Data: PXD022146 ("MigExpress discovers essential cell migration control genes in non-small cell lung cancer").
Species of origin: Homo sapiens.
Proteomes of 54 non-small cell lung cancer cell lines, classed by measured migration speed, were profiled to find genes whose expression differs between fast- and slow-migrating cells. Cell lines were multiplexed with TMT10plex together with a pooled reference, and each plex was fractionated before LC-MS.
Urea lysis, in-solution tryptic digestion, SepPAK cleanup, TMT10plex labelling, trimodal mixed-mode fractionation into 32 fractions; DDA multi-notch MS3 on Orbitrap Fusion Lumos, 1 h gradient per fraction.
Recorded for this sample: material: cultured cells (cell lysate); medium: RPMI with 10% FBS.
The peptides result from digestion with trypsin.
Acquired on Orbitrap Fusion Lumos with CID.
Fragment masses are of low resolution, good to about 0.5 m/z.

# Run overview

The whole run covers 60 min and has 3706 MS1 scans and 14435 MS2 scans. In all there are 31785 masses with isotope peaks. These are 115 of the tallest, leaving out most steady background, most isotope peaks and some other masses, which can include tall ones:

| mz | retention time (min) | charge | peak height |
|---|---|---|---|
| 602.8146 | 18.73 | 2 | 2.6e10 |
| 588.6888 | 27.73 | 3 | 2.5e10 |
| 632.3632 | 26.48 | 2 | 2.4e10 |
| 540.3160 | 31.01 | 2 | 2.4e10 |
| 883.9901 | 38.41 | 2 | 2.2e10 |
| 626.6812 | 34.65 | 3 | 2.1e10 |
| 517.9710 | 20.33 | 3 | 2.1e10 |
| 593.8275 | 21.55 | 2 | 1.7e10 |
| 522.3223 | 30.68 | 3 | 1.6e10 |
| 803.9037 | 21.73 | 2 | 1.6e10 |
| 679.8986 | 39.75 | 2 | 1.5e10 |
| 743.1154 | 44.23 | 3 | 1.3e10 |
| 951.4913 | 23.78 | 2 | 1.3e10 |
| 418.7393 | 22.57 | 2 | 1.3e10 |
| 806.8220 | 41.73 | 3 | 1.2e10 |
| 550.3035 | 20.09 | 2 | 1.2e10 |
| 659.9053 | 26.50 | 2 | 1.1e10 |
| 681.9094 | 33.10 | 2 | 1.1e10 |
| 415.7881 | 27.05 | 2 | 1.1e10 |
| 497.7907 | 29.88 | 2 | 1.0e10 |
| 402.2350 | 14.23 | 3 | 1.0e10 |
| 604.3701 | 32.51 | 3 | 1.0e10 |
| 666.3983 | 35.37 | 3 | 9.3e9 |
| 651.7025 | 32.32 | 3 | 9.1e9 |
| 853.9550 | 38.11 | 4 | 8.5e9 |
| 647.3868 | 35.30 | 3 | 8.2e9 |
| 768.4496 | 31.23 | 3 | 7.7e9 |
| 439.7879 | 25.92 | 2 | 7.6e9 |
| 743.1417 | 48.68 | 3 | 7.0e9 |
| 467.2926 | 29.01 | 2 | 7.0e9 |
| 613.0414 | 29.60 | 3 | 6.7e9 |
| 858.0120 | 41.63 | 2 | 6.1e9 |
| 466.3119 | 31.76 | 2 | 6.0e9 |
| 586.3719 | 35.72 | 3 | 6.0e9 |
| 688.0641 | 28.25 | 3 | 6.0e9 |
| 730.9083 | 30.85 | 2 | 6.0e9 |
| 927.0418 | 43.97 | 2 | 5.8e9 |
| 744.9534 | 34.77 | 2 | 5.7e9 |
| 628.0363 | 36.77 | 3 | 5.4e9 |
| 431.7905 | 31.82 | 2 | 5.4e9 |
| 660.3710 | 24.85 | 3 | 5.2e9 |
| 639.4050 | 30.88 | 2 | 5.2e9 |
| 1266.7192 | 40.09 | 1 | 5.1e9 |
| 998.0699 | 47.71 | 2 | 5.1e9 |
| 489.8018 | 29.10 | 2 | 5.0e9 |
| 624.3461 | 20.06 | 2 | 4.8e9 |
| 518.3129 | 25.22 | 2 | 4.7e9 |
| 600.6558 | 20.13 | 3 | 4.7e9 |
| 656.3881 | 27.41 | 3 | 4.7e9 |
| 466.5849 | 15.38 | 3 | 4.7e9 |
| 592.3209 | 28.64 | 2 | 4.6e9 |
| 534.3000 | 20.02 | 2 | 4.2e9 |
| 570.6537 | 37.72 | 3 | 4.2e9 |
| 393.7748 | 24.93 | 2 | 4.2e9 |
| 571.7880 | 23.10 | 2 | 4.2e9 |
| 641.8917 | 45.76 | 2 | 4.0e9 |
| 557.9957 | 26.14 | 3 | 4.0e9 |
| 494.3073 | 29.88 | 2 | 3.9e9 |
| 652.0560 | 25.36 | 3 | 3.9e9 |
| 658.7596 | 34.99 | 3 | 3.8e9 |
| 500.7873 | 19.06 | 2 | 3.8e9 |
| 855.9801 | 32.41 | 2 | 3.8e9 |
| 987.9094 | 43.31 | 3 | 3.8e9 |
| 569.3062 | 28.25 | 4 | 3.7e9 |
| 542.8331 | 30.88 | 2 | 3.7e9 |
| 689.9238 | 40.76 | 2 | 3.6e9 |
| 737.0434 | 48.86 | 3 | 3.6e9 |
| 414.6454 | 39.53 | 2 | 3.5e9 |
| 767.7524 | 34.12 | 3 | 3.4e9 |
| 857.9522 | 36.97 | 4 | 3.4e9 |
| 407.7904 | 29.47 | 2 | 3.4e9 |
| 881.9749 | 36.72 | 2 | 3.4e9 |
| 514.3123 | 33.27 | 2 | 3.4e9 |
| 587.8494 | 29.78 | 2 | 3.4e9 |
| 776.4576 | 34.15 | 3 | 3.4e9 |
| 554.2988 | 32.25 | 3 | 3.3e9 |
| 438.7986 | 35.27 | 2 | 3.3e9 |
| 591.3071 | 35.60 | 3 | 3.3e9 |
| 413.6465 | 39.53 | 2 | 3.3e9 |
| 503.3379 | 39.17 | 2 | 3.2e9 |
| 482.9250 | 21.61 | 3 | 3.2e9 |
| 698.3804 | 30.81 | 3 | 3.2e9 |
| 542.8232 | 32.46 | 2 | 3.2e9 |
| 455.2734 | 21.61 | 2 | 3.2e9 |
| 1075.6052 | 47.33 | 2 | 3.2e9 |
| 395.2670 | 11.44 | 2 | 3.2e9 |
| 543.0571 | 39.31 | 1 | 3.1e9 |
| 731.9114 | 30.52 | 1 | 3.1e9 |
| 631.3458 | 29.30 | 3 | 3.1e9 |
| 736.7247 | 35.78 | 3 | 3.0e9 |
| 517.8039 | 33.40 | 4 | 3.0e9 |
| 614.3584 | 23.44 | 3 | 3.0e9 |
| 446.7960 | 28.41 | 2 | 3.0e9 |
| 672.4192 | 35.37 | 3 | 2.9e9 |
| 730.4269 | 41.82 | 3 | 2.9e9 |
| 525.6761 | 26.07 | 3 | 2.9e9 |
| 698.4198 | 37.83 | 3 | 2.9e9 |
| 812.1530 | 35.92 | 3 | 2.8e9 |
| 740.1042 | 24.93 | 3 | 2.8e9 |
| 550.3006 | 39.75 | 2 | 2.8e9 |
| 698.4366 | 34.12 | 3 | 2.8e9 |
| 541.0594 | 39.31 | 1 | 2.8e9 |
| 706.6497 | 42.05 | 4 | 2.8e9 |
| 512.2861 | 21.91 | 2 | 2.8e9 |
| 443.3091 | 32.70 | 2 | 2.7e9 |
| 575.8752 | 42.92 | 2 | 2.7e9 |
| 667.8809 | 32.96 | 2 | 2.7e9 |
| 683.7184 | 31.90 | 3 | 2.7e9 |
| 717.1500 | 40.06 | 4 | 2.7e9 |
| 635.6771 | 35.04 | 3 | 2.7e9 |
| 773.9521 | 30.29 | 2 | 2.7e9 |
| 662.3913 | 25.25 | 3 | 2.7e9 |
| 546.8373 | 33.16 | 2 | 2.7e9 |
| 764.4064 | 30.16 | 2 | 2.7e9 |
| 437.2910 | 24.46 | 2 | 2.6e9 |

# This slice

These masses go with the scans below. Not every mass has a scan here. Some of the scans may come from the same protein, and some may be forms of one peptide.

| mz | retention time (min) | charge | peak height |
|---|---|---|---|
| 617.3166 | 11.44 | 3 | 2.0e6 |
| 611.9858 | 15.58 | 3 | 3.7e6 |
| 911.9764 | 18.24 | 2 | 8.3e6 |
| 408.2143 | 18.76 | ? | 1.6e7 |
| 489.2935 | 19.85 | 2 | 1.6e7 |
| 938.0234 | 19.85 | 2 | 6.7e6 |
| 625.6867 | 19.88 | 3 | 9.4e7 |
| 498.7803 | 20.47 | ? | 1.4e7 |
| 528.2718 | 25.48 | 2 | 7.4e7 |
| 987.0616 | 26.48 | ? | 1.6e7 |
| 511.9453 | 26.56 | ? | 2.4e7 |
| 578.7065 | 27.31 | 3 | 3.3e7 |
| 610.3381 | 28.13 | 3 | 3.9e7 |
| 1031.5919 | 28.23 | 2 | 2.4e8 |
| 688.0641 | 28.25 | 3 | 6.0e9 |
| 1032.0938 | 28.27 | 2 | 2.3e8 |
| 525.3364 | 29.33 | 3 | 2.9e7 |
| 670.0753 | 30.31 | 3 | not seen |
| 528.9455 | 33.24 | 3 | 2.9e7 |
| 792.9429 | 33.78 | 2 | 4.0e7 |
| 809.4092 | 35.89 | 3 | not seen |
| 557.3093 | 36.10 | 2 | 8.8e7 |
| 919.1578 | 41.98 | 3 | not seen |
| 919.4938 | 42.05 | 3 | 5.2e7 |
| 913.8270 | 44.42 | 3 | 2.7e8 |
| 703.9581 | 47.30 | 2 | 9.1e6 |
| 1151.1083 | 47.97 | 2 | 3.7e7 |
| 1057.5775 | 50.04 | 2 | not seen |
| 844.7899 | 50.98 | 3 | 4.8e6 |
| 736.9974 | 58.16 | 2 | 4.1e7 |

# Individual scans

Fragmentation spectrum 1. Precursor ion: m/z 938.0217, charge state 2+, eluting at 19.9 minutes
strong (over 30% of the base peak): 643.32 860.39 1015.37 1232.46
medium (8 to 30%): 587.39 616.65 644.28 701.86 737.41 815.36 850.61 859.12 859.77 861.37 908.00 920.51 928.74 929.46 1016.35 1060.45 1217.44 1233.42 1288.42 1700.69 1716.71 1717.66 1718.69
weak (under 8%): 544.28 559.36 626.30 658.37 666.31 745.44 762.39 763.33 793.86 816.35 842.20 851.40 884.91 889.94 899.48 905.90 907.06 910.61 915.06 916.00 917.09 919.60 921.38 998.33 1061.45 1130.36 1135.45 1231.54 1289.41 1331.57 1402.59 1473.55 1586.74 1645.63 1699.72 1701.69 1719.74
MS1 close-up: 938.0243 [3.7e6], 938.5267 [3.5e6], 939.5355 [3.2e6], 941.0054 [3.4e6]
Fragment ions: 544.28 (y5) | 643.32 (y6 +V) | 815.36 (y8 +GD) | 1015.37 (y10 +AE) | 1130.36 (y11 +D) | 1217.44 (y12 +S) | 1288.42 (y13 +A) | 587.39 (b1 +(tmt)-K(tmt)) | 658.37 (b2 +A) | 745.44 (b3 +S) | 860.39 (b4 +D) | 1060.45 (b6 +AE) | 1232.46 (b8 +GD) | 616.65 (b8++) | 1331.57 (b9 +V) | 1402.59 (b10 +A) | 701.86 (b10++) | 1473.55 (b11 +A) | 737.41 (b11++) | 1586.74 (b12 +L) | 1700.69 (b13 +N) | 626.30 (y6-NH3) | 998.33 (y10-NH3) | 559.36 (a1) | 928.74 (precursor-H2O++) | 644.28 (y6 M+1) | 816.35 (y8 M+1) | 861.37 (b4 M+1) | 1016.35 (y10 M+1) | 1061.45 (b6 M+1) | 1233.42 (b8 M+1) | 1289.41 (y13 M+1) | 1701.69 (b13 M+1)
Possible sequences:
1. (tmt)-K(tmt)ASDAEGDVAALNR (99%)
Source protein: Isoform 2 of Tropomyosin alpha-4 chain (TPM4, P67936-2)

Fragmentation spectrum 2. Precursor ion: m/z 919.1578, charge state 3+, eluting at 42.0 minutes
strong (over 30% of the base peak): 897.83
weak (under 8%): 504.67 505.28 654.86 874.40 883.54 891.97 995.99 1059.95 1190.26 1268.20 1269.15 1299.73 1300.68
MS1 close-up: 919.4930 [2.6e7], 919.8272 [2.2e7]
Fragment ions: 504.67 (y6++) | 654.86 (y9++ +QGD) | 1190.26 (y17++)
Possible sequences:
1. (tmt)-M(ox)FLQYYLNEQGDRVYTLK(tmt) (90%)
Source protein: H/ACA ribonucleoprotein complex subunit 3 (NOP10, Q9NPE3)

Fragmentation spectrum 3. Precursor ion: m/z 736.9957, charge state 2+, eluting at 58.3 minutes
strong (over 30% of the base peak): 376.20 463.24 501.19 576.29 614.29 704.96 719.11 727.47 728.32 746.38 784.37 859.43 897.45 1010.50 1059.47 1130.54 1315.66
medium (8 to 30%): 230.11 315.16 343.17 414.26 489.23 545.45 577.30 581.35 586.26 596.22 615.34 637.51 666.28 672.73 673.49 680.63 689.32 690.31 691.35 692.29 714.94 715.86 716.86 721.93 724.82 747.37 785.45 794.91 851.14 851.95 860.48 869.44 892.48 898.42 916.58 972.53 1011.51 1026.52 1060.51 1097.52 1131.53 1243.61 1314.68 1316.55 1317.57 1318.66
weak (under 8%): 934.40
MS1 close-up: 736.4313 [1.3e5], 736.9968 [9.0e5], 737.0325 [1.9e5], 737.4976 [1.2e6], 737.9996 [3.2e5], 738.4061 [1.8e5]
Fragment ions: 376.20 (y1 +K(tmt)) | 463.24 (y2 +S) | 576.29 (y3 +L) | 689.32 (y4 +L) | 746.38 (y5 +G) | 859.43 (y6 +L) | 972.53 (y7 +L) | 1059.47 (y8 +S) | 1130.54 (y9 +A) | 343.17 (b1 +(tmt)-I) | 414.26 (b2 +A) | 501.19 (b3 +S) | 614.29 (b4 +L) | 784.37 (b6 +LG) | 897.45 (b7 +L) | 1010.50 (b8 +L) | 1097.52 (b9 +S) | 596.22 (b4-H2O) | 315.16 (a1) | 586.26 (a4) | 869.44 (a7) | 577.30 (y3 M+1) | 615.34 (b4 M+1) | 690.31 (y4 M+1) | 747.37 (y5 M+1) | 785.45 (b6 M+1) | 860.48 (y6 M+1) | 898.42 (b7 M+1) | 1011.51 (b8 M+1) | 1060.51 (y8 M+1) | 1131.53 (y9 M+1)
Possible sequences:
1. (tmt)-IASLLGLLSK(tmt) (99%)
Source protein: Integrator complex subunit 4 (INTS4, Q96HW7)

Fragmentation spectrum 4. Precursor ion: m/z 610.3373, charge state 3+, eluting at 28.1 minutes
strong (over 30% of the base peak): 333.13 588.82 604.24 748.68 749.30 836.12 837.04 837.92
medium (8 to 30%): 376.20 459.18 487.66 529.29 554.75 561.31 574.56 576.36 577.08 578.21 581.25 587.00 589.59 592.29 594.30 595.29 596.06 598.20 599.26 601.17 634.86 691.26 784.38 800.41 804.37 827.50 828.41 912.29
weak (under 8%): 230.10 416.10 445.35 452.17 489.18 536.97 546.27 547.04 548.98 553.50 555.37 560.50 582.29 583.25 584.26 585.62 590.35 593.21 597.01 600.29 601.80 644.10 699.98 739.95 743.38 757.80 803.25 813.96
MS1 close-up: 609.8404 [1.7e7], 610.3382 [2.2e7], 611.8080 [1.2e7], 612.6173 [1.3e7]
Fragment ions: 333.13 (y3 +ASR) | 561.31 (y5 +LD) | 912.29 (y8 +GFF) | 743.38 (y11++ +K(tmt)SE) | 459.18 (b4++) | 634.86 (b7++ +GFF) | 748.68 (b9++ +LD) | 784.38 (b10++ +A) | 828.41 (b11++ +S) | 691.26 (b8++ or y6-NH3) | 604.24 (precursor-H2O+++)
Possible sequences:
1. (tmt)-NK(tmt)SEGFFLDASR (50%)
Source protein: FGFR1 oncogene partner 2 (FGFR1OP2, Q9NVK5), if the peptide is right

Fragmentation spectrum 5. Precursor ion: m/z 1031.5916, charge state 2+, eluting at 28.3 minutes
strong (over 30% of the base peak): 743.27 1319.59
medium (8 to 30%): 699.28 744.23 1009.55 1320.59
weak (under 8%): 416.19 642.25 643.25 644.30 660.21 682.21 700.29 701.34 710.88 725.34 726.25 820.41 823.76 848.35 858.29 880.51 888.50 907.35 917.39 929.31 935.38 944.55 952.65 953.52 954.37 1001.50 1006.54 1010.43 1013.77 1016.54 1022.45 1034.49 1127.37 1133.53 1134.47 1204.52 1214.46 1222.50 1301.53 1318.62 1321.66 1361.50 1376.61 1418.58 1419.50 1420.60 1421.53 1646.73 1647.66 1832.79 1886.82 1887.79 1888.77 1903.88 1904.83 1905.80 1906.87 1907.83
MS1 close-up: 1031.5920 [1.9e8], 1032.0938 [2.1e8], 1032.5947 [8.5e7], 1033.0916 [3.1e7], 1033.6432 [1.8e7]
Fragment ions: 416.19 (y3 +LQR) | 642.25 (y5 +PE) | 743.27 (y6 +T) | 858.29 (y7 +D) | 929.31 (y8 +A) | 1214.46 (y11 +SVV) | 1418.58 (y13 +GF) | 888.50 (y14++ +K(tmt)) | 644.30 (b2 +(tmt)-GK(tmt)) | 701.34 (b3 +G) | 848.35 (b4 +F) | 935.38 (b5 +S) | 1034.49 (b6 +V) | 1133.53 (b7 +V) | 1204.52 (b8 +A) | 1319.59 (b9 +D) | 660.21 (b9++) | 1420.60 (b10 +T) | 1646.73 (b12 +PE) | 823.76 (b12++) | 1887.79 (b14 +LQ) | 725.34 (y6-H2O) | 917.39 (b5-H2O) | 1016.54 (b6-H2O) | 1006.54 (a6) | 1022.45 (precursor-H2O++) | 643.25 (y5 M+1) | 744.23 (y6 M+1) | 1134.47 (b7 M+1) | 1320.59 (b9 M+1) | 1419.50 (y13 M+1) | 1421.53 (b10 M+1) | 1647.66 (b12 M+1) | 1888.77 (b14 M+1)
Possible sequences:
1. (tmt)-GK(tmt)GFSVVADTPELQR (99%)
Source protein: LIM and SH3 domain protein 1 (LASP1, Q14847)

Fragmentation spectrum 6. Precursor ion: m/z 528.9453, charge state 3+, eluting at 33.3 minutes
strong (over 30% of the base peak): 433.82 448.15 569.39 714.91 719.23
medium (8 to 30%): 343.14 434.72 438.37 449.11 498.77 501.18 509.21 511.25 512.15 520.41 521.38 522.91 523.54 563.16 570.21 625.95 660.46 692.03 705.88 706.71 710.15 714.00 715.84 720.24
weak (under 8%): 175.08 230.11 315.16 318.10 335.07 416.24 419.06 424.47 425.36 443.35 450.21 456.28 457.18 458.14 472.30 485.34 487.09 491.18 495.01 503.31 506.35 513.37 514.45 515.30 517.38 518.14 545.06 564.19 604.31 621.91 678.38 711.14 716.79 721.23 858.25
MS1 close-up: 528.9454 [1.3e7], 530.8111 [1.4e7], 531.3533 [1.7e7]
Fragment ions: 175.08 (y1 +R) | 335.07 (y2 +C(cam)) | 448.15 (y3 +I) | 563.16 (y4 +D) | 710.15 (y5 +F) | 433.82 (y6++ +R) | 491.18 (y7++ +D) | 621.91 (y9++ +NF) | 343.14 (b1 +(tmt)-L) | 457.18 (b2 +N) | 604.31 (b3 +F) | 719.23 (b4 +D) | 438.37 (b5++ +R) | 512.15 (b6++ +F) | 569.39 (b7++ +D) | 625.95 (b8++ +I) | 705.88 (b9++ +C(cam)) | 315.16 (a1) | 522.91 (precursor-H2O+++) | 449.11 (y3 M+1) | 564.19 (y4 M+1) | 711.14 (y5 M+1) | 720.24 (b4 M+1)
Possible sequences:
1. (tmt)-LNFDRFDIC(cam)R (99%)
Source protein: TATA-binding protein-associated factor 172 (BTAF1, O14981)

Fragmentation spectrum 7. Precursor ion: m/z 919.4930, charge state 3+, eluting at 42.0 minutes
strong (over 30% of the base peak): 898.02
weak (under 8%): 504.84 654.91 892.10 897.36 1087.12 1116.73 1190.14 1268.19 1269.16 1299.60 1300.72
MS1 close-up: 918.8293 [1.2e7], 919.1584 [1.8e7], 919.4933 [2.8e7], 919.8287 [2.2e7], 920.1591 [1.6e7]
Fragment ions: 504.84 (y6++) | 654.91 (y9++ +QGD)
Possible sequences:
1. (tmt)-M(ox)FLQYYLNEQGDRVYTLK(tmt) selected as M+1 (60%)
Source protein: H/ACA ribonucleoprotein complex subunit 3 (NOP10, Q9NPE3), if the peptide is right

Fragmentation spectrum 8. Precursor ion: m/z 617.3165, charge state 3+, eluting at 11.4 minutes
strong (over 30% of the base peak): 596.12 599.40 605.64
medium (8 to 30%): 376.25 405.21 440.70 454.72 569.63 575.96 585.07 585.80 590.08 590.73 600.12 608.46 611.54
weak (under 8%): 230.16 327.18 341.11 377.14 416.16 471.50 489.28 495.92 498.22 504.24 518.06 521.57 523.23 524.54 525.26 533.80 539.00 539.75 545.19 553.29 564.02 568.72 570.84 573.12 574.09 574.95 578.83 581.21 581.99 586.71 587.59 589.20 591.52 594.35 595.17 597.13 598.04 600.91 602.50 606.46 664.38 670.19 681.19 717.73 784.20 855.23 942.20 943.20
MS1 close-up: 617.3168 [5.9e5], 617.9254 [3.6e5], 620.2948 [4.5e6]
Fragment ions: 376.25 (y1 +K(tmt)) | 523.23 (y2 +M(ox)) | 585.07 (y9++) | 416.16 (b2 +(tmt)-AD) | 405.21 (b7++) | 454.72 (b8++ +V) | 533.80 (b10++ +SA) | 590.73 (b11++ +N) | 611.54 (precursor-H2O+++) | 377.14 (y1 M+1)
Possible sequences:
1. (tmt)-ADAGHAGVSANM(ox)M(ox)K(tmt) (99%)
Source protein: Spindlin-1 (SPIN1, Q9Y657)

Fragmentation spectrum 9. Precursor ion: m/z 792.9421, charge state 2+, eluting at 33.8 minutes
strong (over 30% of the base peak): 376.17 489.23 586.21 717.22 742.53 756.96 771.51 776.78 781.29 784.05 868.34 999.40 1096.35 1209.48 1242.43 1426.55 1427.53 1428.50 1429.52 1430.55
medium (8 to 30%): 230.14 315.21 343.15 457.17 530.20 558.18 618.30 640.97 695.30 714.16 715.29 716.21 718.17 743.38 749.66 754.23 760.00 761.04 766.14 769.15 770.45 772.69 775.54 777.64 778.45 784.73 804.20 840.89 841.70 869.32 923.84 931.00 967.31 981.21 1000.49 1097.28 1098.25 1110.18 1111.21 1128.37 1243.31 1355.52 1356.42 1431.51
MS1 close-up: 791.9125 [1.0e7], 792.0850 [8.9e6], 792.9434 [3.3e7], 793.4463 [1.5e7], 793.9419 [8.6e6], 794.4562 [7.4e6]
Fragment ions: 376.17 (y1 +K(tmt)) | 489.23 (y2 +L) | 618.30 (y3 +E) | 781.29 (y4 +Y) | 868.34 (y5 +S) | 999.40 (y6 +M) | 1128.37 (y7 +E) | 1242.43 (y8 +N) | 343.15 (b1 +(tmt)-L) | 457.17 (b2 +N) | 586.21 (b3 +E) | 717.22 (b4 +M) | 804.20 (b5 +S) | 967.31 (b6 +Y) | 1096.35 (b7 +E) | 1209.48 (b8 +L) | 315.21 (a1) | 558.18 (a3) | 784.05 (precursor-H2O++) | 718.17 (b4 M+1) | 869.32 (y5 M+1) | 1000.49 (y6 M+1) | 1097.28 (b7 M+1) | 1243.31 (y8 M+1)
Possible sequences:
1. (tmt)-LNEMSYELK(tmt) (99%)
Source protein: Isoform 2 of Myomegalin (PDE4DIP, Q5VU43-2) (or a close relative)

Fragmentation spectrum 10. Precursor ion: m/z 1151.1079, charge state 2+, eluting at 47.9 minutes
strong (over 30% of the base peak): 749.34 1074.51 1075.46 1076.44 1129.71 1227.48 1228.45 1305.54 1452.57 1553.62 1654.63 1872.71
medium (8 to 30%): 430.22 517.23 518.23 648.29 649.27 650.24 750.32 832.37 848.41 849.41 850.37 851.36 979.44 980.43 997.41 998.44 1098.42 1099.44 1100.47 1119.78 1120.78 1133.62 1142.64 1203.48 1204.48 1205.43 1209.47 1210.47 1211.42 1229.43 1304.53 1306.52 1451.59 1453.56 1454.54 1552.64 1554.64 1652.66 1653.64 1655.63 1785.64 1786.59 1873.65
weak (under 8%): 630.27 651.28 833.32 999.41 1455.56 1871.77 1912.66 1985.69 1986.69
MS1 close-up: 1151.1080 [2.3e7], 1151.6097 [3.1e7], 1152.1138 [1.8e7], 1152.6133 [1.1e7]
Fragment ions: 650.24 (y5) | 749.34 (y6 +V) | 848.41 (y7 +V) | 1074.51 (y9 +PE) | 1203.48 (y10 +E) | 1304.53 (y11 +T) | 1451.59 (y12 +F) | 1653.64 (y14 +TT) | 1871.77 (y16 +SM) | 430.22 (b2 +(tmt)-SI) | 517.23 (b3 +S) | 648.29 (b4 +M) | 850.37 (b6 +TT) | 997.41 (b7 +F) | 1098.42 (b8 +T) | 1227.48 (b9 +E) | 630.27 (b4-H2O) | 832.37 (b6-H2O) | 979.44 (b7-H2O) | 1209.47 (b9-H2O) | 1552.64 (y13 or b12) | 518.23 (b3 M+1) | 649.27 (b4 M+1) | 651.28 (y5 M+1) | 750.32 (y6 M+1) | 851.36 (b6 M+1)
Possible sequences:
1. (tmt)-SISMTTFTEPEVVFLQSR (99%)
Source protein: Arf-GAP domain and FG repeat-containing protein 2 (AGFG2, O95081)

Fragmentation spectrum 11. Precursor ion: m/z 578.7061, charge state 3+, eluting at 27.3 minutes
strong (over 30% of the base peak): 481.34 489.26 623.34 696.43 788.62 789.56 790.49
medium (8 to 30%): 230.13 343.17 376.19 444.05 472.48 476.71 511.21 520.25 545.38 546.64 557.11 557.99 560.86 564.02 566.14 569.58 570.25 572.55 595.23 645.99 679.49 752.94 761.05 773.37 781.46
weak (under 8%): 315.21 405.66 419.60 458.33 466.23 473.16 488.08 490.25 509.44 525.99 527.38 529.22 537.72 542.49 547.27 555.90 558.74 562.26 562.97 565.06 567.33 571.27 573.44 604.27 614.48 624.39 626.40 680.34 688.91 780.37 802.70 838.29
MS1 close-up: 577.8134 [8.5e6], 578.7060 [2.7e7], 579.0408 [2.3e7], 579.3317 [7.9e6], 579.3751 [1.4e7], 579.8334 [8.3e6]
Fragment ions: 376.19 (y1 +K(tmt)) | 489.26 (y2 +I) | 604.27 (y3 +D) | 481.34 (y4++ +K(tmt)) | 595.23 (y6++ +VE) | 645.99 (y7++ +T) | 696.43 (y8++ +T) | 343.17 (b1 +(tmt)-I) | 545.38 (b3 +TT) | 773.37 (b5 +VE) | 566.14 (b6++ +K(tmt)) | 623.34 (b7++ +D) | 315.21 (a1) | 490.25 (y2 M+1)
Possible sequences:
1. (tmt)-ITTVEK(tmt)DIK(tmt) (99%)
Source protein: Leucine-rich repeat protein SHOC-2 (SHOC2, Q9UQ13)

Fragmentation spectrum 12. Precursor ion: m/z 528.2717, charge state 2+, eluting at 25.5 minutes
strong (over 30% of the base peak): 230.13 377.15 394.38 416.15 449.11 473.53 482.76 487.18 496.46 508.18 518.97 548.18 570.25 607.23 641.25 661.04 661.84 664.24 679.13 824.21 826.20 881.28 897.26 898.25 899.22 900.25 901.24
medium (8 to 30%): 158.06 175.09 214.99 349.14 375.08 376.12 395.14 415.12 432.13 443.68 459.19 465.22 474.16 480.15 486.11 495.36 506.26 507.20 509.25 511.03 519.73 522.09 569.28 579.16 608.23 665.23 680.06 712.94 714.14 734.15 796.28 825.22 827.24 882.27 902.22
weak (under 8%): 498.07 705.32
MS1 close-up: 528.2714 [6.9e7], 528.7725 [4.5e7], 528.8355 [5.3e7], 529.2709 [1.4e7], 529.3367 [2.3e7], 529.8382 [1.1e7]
Fragment ions: 175.09 (y1 +R) | 449.11 (y4 +GC(cam)G) | 548.18 (y5 +V) | 679.13 (y6 +M) | 377.15 (b1 +(tmt)-F) | 508.18 (b2 +M) | 607.23 (b3 +V) | 664.24 (b4 +G) | 824.21 (b5 +C(cam)) | 881.28 (b6 +G) | 214.99 (y2-NH3) | 349.14 (a1) | 480.15 (a2) | 579.16 (a3) | 796.28 (a5) | 518.97 (precursor-H2O++) | 509.25 (b2 M+1) | 608.23 (b3 M+1) | 665.23 (b4 M+1) | 680.06 (y6 M+1) | 825.22 (b5 M+1) | 882.27 (b6 M+1)
Possible sequences:
1. (tmt)-FMVGC(cam)GR (99%)
Source protein: PHD finger protein 3 (PHF3, Q92576)

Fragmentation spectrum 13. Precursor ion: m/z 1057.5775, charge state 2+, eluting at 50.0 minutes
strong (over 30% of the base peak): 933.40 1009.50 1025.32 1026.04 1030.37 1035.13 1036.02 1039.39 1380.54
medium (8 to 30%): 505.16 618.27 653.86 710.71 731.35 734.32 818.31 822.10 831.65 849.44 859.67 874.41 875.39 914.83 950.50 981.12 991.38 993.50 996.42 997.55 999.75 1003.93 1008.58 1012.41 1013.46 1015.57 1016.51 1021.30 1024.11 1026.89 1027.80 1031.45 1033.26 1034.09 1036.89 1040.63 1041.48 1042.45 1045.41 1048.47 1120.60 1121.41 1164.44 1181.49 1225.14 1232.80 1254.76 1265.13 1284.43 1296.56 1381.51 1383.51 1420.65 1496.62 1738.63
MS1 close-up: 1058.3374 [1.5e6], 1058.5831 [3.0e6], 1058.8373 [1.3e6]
Fragment ions: 734.32 (y4) | 849.44 (y5 +D) | 996.42 (y6 +F) | 1181.49 (y8 +QG) | 1296.56 (y9 +D) | 1383.51 (y10 +S) | 1496.62 (y11 +L) | 505.16 (b3 +(tmt)-FGA) | 618.27 (b4 +L) | 731.35 (b5 +L) | 818.31 (b6 +S) | 933.40 (b7 +D) | 1380.54 (b11) | 1738.63 (b14 +LMN) | 1164.44 (y8-NH3) | 1048.47 (precursor-H2O++) | 1381.51 (b11 M+1)
Possible sequences:
1. (tmt)-FGALLSDQGFDLMNK(tmt) (99%)
Source protein: Cyclin-dependent kinase 11A (CDK11A, Q9UQ88) (or a close relative)

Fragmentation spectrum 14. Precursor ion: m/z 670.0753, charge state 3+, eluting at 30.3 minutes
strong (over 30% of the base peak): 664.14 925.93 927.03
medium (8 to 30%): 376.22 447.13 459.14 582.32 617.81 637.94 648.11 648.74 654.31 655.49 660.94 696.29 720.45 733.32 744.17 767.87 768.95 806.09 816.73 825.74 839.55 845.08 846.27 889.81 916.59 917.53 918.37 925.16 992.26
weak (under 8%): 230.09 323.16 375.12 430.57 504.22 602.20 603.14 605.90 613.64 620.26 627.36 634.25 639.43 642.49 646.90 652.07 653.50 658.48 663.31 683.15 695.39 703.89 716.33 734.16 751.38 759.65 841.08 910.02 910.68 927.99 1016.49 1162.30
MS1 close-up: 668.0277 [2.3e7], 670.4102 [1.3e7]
Fragment ions: 376.22 (y1 +K(tmt)) | 733.32 (y2 +K(tmt)) | 917.53 (y4 +AL) | 459.14 (y4++) | 1016.49 (y5 +V) | 582.32 (y6++ +F) | 646.90 (y7++ +E) | 703.89 (y8++ +N) | 839.55 (y11++ +AAE) | 602.20 (b4) | 845.08 (b6 +NE) | 992.26 (b7 +F) | 1162.30 (b9 +VA) | 816.73 (b11++ +LK(tmt)) | 637.94 (y7-H2O++ or b10++) | 664.14 (precursor-H2O+++) | 734.16 (y2 M+1)
Possible sequences:
1. (tmt)-TAAENEFVALK(tmt)K(tmt) (80%)
2. (tmt)-ATAENEFVALK(tmt)K(tmt) (20%)
Source protein: Keratin, type II cytoskeletal 75 (KRT75, O95678) (or a close relative), a common contaminant, if the peptide is right

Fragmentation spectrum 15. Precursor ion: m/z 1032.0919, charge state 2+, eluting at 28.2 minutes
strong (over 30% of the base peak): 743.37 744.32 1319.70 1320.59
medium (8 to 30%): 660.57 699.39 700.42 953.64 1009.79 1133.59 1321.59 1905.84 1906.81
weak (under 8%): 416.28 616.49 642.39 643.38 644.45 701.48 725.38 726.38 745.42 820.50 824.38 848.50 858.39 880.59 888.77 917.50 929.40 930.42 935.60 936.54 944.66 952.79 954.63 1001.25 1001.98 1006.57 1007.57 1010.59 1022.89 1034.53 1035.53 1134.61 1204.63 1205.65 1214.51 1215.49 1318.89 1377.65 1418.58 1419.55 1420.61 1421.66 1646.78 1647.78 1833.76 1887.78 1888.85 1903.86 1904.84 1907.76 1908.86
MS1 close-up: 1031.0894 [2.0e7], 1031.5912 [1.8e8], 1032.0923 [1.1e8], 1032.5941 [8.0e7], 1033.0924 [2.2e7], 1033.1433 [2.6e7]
Fragment ions: 416.28 (y3 +LQR) | 642.39 (y5 +PE) | 743.37 (y6 +T) | 858.39 (y7 +D) | 929.40 (y8 +A) | 1214.51 (y11 +SVV) | 1418.58 (y13 +GF) | 644.45 (b2 +(tmt)-GK(tmt)) | 848.50 (b4 +GF) | 935.60 (b5 +S) | 1034.53 (b6 +V) | 1133.59 (b7 +V) | 1204.63 (b8 +A) | 1319.70 (b9 +D) | 660.57 (b9++) | 1420.61 (b10 +T) | 1646.78 (b12 +PE) | 725.38 (y6-H2O) | 726.38 (y6-NH3) | 917.50 (b5-H2O) | 616.49 (a2) | 820.50 (a4) | 1006.57 (a6) | 643.38 (y5 M+1) | 744.32 (y6 M+1) | 930.42 (y8 M+1) | 936.54 (b5 M+1) | 1035.53 (b6 M+1) | 1134.61 (b7 M+1) | 1205.65 (b8 M+1) | 1215.49 (y11 M+1) | 1320.59 (b9 M+1) | 1421.66 (b10 M+1)
Possible sequences:
1. (tmt)-GK(tmt)GFSVVADTPELQR selected as M+1 (99%)
Source protein: LIM and SH3 domain protein 1 (LASP1, Q14847)

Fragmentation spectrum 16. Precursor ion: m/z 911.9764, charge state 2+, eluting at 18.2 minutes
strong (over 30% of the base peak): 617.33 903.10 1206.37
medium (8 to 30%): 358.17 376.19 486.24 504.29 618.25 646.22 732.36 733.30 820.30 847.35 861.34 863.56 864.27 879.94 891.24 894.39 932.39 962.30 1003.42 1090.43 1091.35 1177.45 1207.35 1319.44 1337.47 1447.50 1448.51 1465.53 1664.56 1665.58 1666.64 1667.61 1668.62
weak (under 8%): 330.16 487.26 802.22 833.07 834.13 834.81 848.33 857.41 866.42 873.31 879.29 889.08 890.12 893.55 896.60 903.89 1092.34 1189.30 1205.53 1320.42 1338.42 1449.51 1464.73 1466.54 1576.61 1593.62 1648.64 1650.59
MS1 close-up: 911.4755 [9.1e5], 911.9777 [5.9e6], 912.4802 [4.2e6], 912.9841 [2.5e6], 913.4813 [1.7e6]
Fragment ions: 376.19 (y1 +K(tmt)) | 504.29 (y2 +Q) | 617.33 (y3 +L) | 732.36 (y4 +D) | 861.34 (y5 +E) | 932.39 (y6 +A) | 1003.42 (y7 +A) | 1090.43 (y8 +S) | 1177.45 (y9 +S) | 1337.47 (y10 +C(cam)) | 1465.53 (y11 +Q) | 486.24 (b2 +(tmt)-QQ) | 646.22 (b3 +C(cam)) | 820.30 (b5 +SS) | 891.24 (b6 +A) | 962.30 (b7 +A) | 1091.35 (b8 +E) | 1206.37 (b9 +D) | 1319.44 (b10 +L) | 1447.50 (b11 +Q) | 802.22 (b5-H2O) | 873.31 (b6-H2O) | 1189.30 (b9-NH3) | 330.16 (a1) | 358.17 (b1 or y1-H2O) | 903.10 (precursor-H2O++) | 1092.34 (b8 M+1) | 1207.35 (b9 M+1) | 1338.42 (y10 M+1) | 1466.54 (y11 M+1)
Possible sequences:
1. (tmt)-QQC(cam)SSAAEDLQK(tmt) (99%)
Source protein: EVI5-like protein (EVI5L, Q96CN4)

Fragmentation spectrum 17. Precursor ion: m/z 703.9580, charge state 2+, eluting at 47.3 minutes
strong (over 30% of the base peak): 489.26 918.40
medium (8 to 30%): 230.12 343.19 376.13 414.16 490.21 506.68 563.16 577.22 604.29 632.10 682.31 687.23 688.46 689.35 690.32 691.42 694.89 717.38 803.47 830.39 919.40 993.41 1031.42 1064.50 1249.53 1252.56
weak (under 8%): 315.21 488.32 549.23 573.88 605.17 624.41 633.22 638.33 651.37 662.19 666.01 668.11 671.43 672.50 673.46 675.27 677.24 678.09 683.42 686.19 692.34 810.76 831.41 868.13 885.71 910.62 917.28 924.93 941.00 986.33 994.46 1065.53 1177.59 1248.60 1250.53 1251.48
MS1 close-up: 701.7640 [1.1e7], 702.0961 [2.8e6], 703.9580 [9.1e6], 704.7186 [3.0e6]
Fragment ions: 376.13 (y1 +K(tmt)) | 489.26 (y2 +I) | 604.29 (y3 +D) | 717.38 (y4 +I) | 830.39 (y5 +L) | 993.41 (y6 +Y) | 1064.50 (y7 +A) | 343.19 (b1 +(tmt)-L) | 414.16 (b2 +A) | 577.22 (b3 +Y) | 690.32 (b4 +L) | 803.47 (b5 +I) | 918.40 (b6 +D) | 1031.42 (b7 +I) | 315.21 (a1) | 549.23 (a3) | 694.89 (precursor-H2O++) | 490.21 (y2 M+1) | 605.17 (y3 M+1) | 691.42 (b4 M+1) | 831.41 (y5 M+1) | 919.40 (b6 M+1) | 994.46 (y6 M+1) | 1065.53 (y7 M+1)
Possible sequences:
1. (tmt)-LAYLIDIK(tmt) (99%)
Source protein: Intraflagellar transport protein 172 homolog (IFT172, Q9UG01)

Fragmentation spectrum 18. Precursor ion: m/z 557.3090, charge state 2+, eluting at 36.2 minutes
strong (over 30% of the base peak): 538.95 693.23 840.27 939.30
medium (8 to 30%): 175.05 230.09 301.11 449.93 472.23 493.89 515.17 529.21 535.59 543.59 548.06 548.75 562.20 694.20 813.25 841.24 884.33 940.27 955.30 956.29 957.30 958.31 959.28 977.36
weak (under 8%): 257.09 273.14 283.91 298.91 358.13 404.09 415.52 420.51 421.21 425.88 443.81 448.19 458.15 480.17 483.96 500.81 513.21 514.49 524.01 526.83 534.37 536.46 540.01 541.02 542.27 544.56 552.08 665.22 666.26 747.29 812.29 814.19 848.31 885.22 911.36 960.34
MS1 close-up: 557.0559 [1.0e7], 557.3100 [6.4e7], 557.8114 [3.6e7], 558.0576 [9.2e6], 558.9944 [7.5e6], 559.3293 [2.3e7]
Fragment ions: 175.05 (y1 +R) | 421.21 (y3 +FV) | 552.08 (y4 +M) | 666.26 (y5 +N) | 813.25 (y6 +F) | 301.11 (b1 +(tmt)-A) | 448.19 (b2 +F) | 562.20 (b3 +N) | 693.23 (b4 +M) | 840.27 (b5 +F) | 939.30 (b6 +V) | 257.09 (y2-NH3) | 404.09 (y3-NH3) | 273.14 (a1) | 665.22 (a4) | 812.29 (a5) | 911.36 (a6) | 548.06 (precursor-H2O++) | 694.20 (b4 M+1) | 814.19 (y6 M+1) | 841.24 (b5 M+1) | 940.27 (b6 M+1)
Possible sequences:
1. (tmt)-AFNMFVR (99%)
Source protein: Nucleolar protein 4-like (NOL4L, Q96MY1) (or a close relative)

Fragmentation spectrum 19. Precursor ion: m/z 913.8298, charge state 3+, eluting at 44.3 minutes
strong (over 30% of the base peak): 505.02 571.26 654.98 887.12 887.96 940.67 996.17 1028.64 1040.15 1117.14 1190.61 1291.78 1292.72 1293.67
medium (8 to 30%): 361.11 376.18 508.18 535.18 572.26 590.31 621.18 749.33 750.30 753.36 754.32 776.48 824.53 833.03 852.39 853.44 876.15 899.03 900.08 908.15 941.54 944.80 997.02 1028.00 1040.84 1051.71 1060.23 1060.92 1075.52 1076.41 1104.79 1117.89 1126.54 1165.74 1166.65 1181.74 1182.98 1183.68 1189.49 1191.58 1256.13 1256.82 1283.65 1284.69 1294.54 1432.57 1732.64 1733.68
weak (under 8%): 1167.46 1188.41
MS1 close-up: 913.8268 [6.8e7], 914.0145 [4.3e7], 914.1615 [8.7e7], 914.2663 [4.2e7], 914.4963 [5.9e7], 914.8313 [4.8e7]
Compared with scan 2, this peptide measures about 15.98 Da lighter. The peaks in common include scan 2's y6++, y9++ and y17++.
Fragment ions: 376.18 (y1 +K(tmt)) | 590.31 (y3 +TL) | 753.36 (y4 +Y) | 852.39 (y5 +V) | 505.02 (y6++ +R) | 654.98 (y9++ +QGD) | 776.48 (y11++ +NE) | 833.03 (y12++ +L) | 996.17 (y14++ +YY) | 1060.23 (y15++ +Q) | 1190.61 (y17++ +FL) | 361.11 (b1 +(tmt)-M) | 508.18 (b2 +F) | 621.18 (b3 +L) | 749.33 (b4 +Q) | 1188.41 (b7 +YYL) | 944.80 (b13++) | 1126.54 (b16++ +VYT) | 1182.98 (b17++ +L) | 1284.69 (b8-H2O) | 1075.52 (b6 or b15++) | 908.15 (precursor-H2O+++) | 750.30 (b4 M+1)
Possible sequences:
1. (tmt)-MFLQYYLNEQGDRVYTLK(tmt) (99%)
Source protein: H/ACA ribonucleoprotein complex subunit 3 (NOP10, Q9NPE3)

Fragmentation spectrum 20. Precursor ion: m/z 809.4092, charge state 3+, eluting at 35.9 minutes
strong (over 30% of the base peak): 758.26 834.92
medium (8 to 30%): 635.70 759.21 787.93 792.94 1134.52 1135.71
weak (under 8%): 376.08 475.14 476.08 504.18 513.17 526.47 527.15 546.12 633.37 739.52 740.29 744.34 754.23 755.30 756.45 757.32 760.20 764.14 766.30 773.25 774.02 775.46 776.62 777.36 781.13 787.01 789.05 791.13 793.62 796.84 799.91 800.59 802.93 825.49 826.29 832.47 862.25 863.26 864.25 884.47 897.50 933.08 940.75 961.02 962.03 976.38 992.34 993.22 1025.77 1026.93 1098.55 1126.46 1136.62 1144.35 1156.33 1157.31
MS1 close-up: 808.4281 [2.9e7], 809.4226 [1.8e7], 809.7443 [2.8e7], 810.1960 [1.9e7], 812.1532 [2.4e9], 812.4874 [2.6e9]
Fragment ions: 376.08 (y1 +K(tmt)) | 504.18 (y2 +Q) | 633.37 (y3 +E) | 1156.33 (y7) | 834.92 (y11++) | 976.38 (y14++ +APD) | 475.14 (b2 +(tmt)-NM) | 546.12 (b3 +A) | 758.26 (b5 +PD) | 635.70 (b9++) | 759.21 (b5 M+1) | 1157.31 (y7 M+1)
Possible sequences:
1. (tmt)-NMAPDLRQDFNMMEQK(tmt) (99%)
Source protein: Alpha-adducin (ADD1, P35611)

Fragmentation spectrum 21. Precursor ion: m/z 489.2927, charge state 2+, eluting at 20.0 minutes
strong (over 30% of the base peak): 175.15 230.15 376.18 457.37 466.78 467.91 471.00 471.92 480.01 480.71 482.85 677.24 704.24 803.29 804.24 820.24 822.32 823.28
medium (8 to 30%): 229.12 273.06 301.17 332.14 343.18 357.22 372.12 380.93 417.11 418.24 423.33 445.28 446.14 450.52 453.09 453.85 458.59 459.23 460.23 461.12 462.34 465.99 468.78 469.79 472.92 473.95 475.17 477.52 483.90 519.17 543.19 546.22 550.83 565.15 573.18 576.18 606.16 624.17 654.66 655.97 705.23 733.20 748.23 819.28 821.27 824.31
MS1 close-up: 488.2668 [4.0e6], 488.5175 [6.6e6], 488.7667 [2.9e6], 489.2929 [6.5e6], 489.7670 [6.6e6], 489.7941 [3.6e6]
Fragment ions: 175.15 (y1 +R) | 459.23 (y4 +GQV) | 230.15 (y4++) | 606.16 (y5 +F) | 677.24 (y6 +A) | 301.17 (b1 +(tmt)-A) | 372.12 (b2 +A) | 519.17 (b3 +F) | 576.18 (b4 +G) | 704.24 (b5 +Q) | 803.29 (b6 +V) | 273.06 (a1) | 480.01 (precursor-H2O++) | 705.23 (b5 M+1)
Possible sequences:
1. (tmt)-AAFGQVR (75%)
Source protein: Mitochondrial thiamine pyrophosphate carrier (SLC25A19, Q9HC21), if the peptide is right

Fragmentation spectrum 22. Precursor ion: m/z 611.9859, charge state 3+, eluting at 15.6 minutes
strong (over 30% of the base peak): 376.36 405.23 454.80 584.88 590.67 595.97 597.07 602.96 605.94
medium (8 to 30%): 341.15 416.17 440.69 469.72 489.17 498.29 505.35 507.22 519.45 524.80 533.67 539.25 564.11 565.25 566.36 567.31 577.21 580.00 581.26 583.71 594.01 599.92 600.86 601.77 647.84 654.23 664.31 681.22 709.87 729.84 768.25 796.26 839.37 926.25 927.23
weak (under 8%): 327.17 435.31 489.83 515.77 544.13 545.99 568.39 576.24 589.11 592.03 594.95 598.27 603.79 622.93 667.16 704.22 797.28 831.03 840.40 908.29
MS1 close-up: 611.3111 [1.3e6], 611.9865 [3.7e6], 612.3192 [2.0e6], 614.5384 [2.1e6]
Against scan 8, the neutral mass is about 15.99 Da lighter. Recurring here: that scan's b2, b7++, b8++, b10++, b11++ and y1. Moved by the same mass, divided by the ion's charge: that scan's y2 to 507.22, y9++ to 577.21.
Fragment ions: 376.36 (y1 +K(tmt)) | 507.22 (y2 +M) | 654.23 (y3 +M(ox)) | 768.25 (y4 +N) | 839.37 (y5 +A) | 926.25 (y6 +S) | 577.21 (y9++ +AGV) | 709.87 (y12++ +AGH) | 416.17 (b2 +(tmt)-AD) | 544.13 (b4 +AG) | 681.22 (b5 +H) | 341.15 (b5++) | 405.23 (b7++ +AG) | 454.80 (b8++ +V) | 498.29 (b9++ +S) | 533.67 (b10++ +A) | 590.67 (b11++ +N) | 664.31 (b12++ +M(ox)) | 729.84 (b13++ +M) | 524.80 (b10-H2O++) | 489.17 (y2-H2O or b9-H2O++) | 605.94 (precursor-H2O+++) | 840.40 (y5 M+1) | 927.23 (y6 M+1)
Possible sequences:
1. (tmt)-ADAGHAGVSANM(ox)MK(tmt) (98%)
Source protein: Spindlin-1 (SPIN1, Q9Y657)

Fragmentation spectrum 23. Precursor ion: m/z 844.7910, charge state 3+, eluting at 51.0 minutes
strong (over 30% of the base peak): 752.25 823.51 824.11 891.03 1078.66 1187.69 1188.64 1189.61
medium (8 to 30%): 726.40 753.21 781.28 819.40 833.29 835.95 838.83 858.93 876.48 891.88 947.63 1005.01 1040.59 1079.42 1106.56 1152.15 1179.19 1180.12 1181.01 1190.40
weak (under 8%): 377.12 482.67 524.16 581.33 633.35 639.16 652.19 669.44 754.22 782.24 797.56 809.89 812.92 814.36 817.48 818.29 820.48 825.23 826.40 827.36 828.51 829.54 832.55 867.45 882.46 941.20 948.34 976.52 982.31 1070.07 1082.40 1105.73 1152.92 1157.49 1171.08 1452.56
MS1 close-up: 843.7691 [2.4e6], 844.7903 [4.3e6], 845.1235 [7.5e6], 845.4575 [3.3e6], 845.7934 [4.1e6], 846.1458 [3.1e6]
Fragment ions: 639.16 (y4) | 752.25 (y5 +I) | 669.44 (y8++ +LK(tmt)D) | 726.40 (y9++ +N) | 819.40 (y11++ +SV) | 876.48 (y12++ +N) | 941.20 (y13++ +E) | 976.52 (y14++ +A) | 1005.01 (y15++ +G) | 1078.66 (y16++ +F) | 524.16 (b2 +(tmt)-FF) | 581.33 (b3 +G) | 652.19 (b4 +A) | 781.28 (b5 +E) | 982.31 (b7 +NS) | 833.29 (b11++) | 891.03 (b12++ +D) | 947.63 (b13++ +I) | 1040.59 (b14++ +W) | 1106.56 (b15++ +M) | 838.83 (precursor-H2O+++) | 753.21 (y5 M+1) | 782.24 (b5 M+1)
Possible sequences:
1. (tmt)-FFGAENSVNLK(tmt)DIWMFR (99%)
Source protein: Phytanoyl-CoA dioxygenase, peroxisomal (PHYH, O14832)

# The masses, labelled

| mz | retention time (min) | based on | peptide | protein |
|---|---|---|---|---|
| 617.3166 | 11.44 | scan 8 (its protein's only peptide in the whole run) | (tmt)-ADAGHAGVSANM(ox)M(ox)K(tmt) | SPIN1 (rests on one peptide) |
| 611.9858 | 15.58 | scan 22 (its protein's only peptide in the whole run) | (tmt)-ADAGHAGVSANM(ox)MK(tmt) | SPIN1 (rests on one peptide) |
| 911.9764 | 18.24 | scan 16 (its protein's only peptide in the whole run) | (tmt)-QQC(cam)SSAAEDLQK(tmt) | EVI5L (rests on one peptide) |
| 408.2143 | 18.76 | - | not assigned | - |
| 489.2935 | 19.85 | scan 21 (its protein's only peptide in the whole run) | (tmt)-AAFGQVR (uncertain) | SLC25A19, if the peptide is right (rests on one peptide) |
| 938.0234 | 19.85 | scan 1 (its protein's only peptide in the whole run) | (tmt)-K(tmt)ASDAEGDVAALNR | TPM4 (rests on one peptide) |
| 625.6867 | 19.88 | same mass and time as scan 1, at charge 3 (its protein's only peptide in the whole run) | (tmt)-K(tmt)ASDAEGDVAALNR | TPM4 (rests on one peptide) |
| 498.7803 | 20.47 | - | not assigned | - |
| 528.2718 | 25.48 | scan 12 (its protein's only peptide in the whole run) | (tmt)-FMVGC(cam)GR | PHF3 (rests on one peptide) |
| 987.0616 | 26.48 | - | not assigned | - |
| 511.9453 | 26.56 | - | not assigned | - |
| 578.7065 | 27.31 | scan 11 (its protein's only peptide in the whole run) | (tmt)-ITTVEK(tmt)DIK(tmt) | SHOC2 (rests on one peptide) |
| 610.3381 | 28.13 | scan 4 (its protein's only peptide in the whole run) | (tmt)-NK(tmt)SEGFFLDASR (uncertain) | FGFR1OP2, if the peptide is right (rests on one peptide) |
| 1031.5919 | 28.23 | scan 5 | (tmt)-GK(tmt)GFSVVADTPELQR | LASP1 |
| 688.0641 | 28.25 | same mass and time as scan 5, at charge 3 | (tmt)-GK(tmt)GFSVVADTPELQR | LASP1 |
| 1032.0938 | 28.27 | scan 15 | (tmt)-GK(tmt)GFSVVADTPELQR selected as M+1 | LASP1 |
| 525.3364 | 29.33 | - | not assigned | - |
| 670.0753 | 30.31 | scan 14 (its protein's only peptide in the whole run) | (tmt)-TAAENEFVALK(tmt)K(tmt) (uncertain) | KRT75 (or a close relative), a contaminant, if the peptide is right (rests on one peptide) |
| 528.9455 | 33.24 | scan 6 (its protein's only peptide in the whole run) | (tmt)-LNFDRFDIC(cam)R | BTAF1 (rests on one peptide) |
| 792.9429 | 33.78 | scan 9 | (tmt)-LNEMSYELK(tmt) | PDE4DIP (or a close relative) |
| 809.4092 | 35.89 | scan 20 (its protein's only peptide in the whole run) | (tmt)-NMAPDLRQDFNMMEQK(tmt) | ADD1 (rests on one peptide) |
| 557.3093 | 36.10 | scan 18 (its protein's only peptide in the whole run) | (tmt)-AFNMFVR | NOL4L (or a close relative) (rests on one peptide) |
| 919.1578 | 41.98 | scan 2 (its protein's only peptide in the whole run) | (tmt)-M(ox)FLQYYLNEQGDRVYTLK(tmt) | NOP10 (rests on one peptide) |
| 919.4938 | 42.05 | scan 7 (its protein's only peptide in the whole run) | (tmt)-M(ox)FLQYYLNEQGDRVYTLK(tmt) selected as M+1 (uncertain) | NOP10, if the peptide is right (rests on one peptide) |
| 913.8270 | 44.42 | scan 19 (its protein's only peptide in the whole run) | (tmt)-MFLQYYLNEQGDRVYTLK(tmt) | NOP10 (rests on one peptide) |
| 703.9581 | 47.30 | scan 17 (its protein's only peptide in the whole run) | (tmt)-LAYLIDIK(tmt) | IFT172 (rests on one peptide) |
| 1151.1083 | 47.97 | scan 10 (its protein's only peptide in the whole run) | (tmt)-SISMTTFTEPEVVFLQSR | AGFG2 (rests on one peptide) |
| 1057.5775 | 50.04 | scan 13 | (tmt)-FGALLSDQGFDLMNK(tmt) | CDK11A (or a close relative) |
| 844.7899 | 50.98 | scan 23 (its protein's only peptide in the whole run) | (tmt)-FFGAENSVNLK(tmt)DIWMFR | PHYH (rests on one peptide) |
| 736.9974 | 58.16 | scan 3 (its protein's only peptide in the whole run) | (tmt)-IASLLGLLSK(tmt) | INTS4 (rests on one peptide) |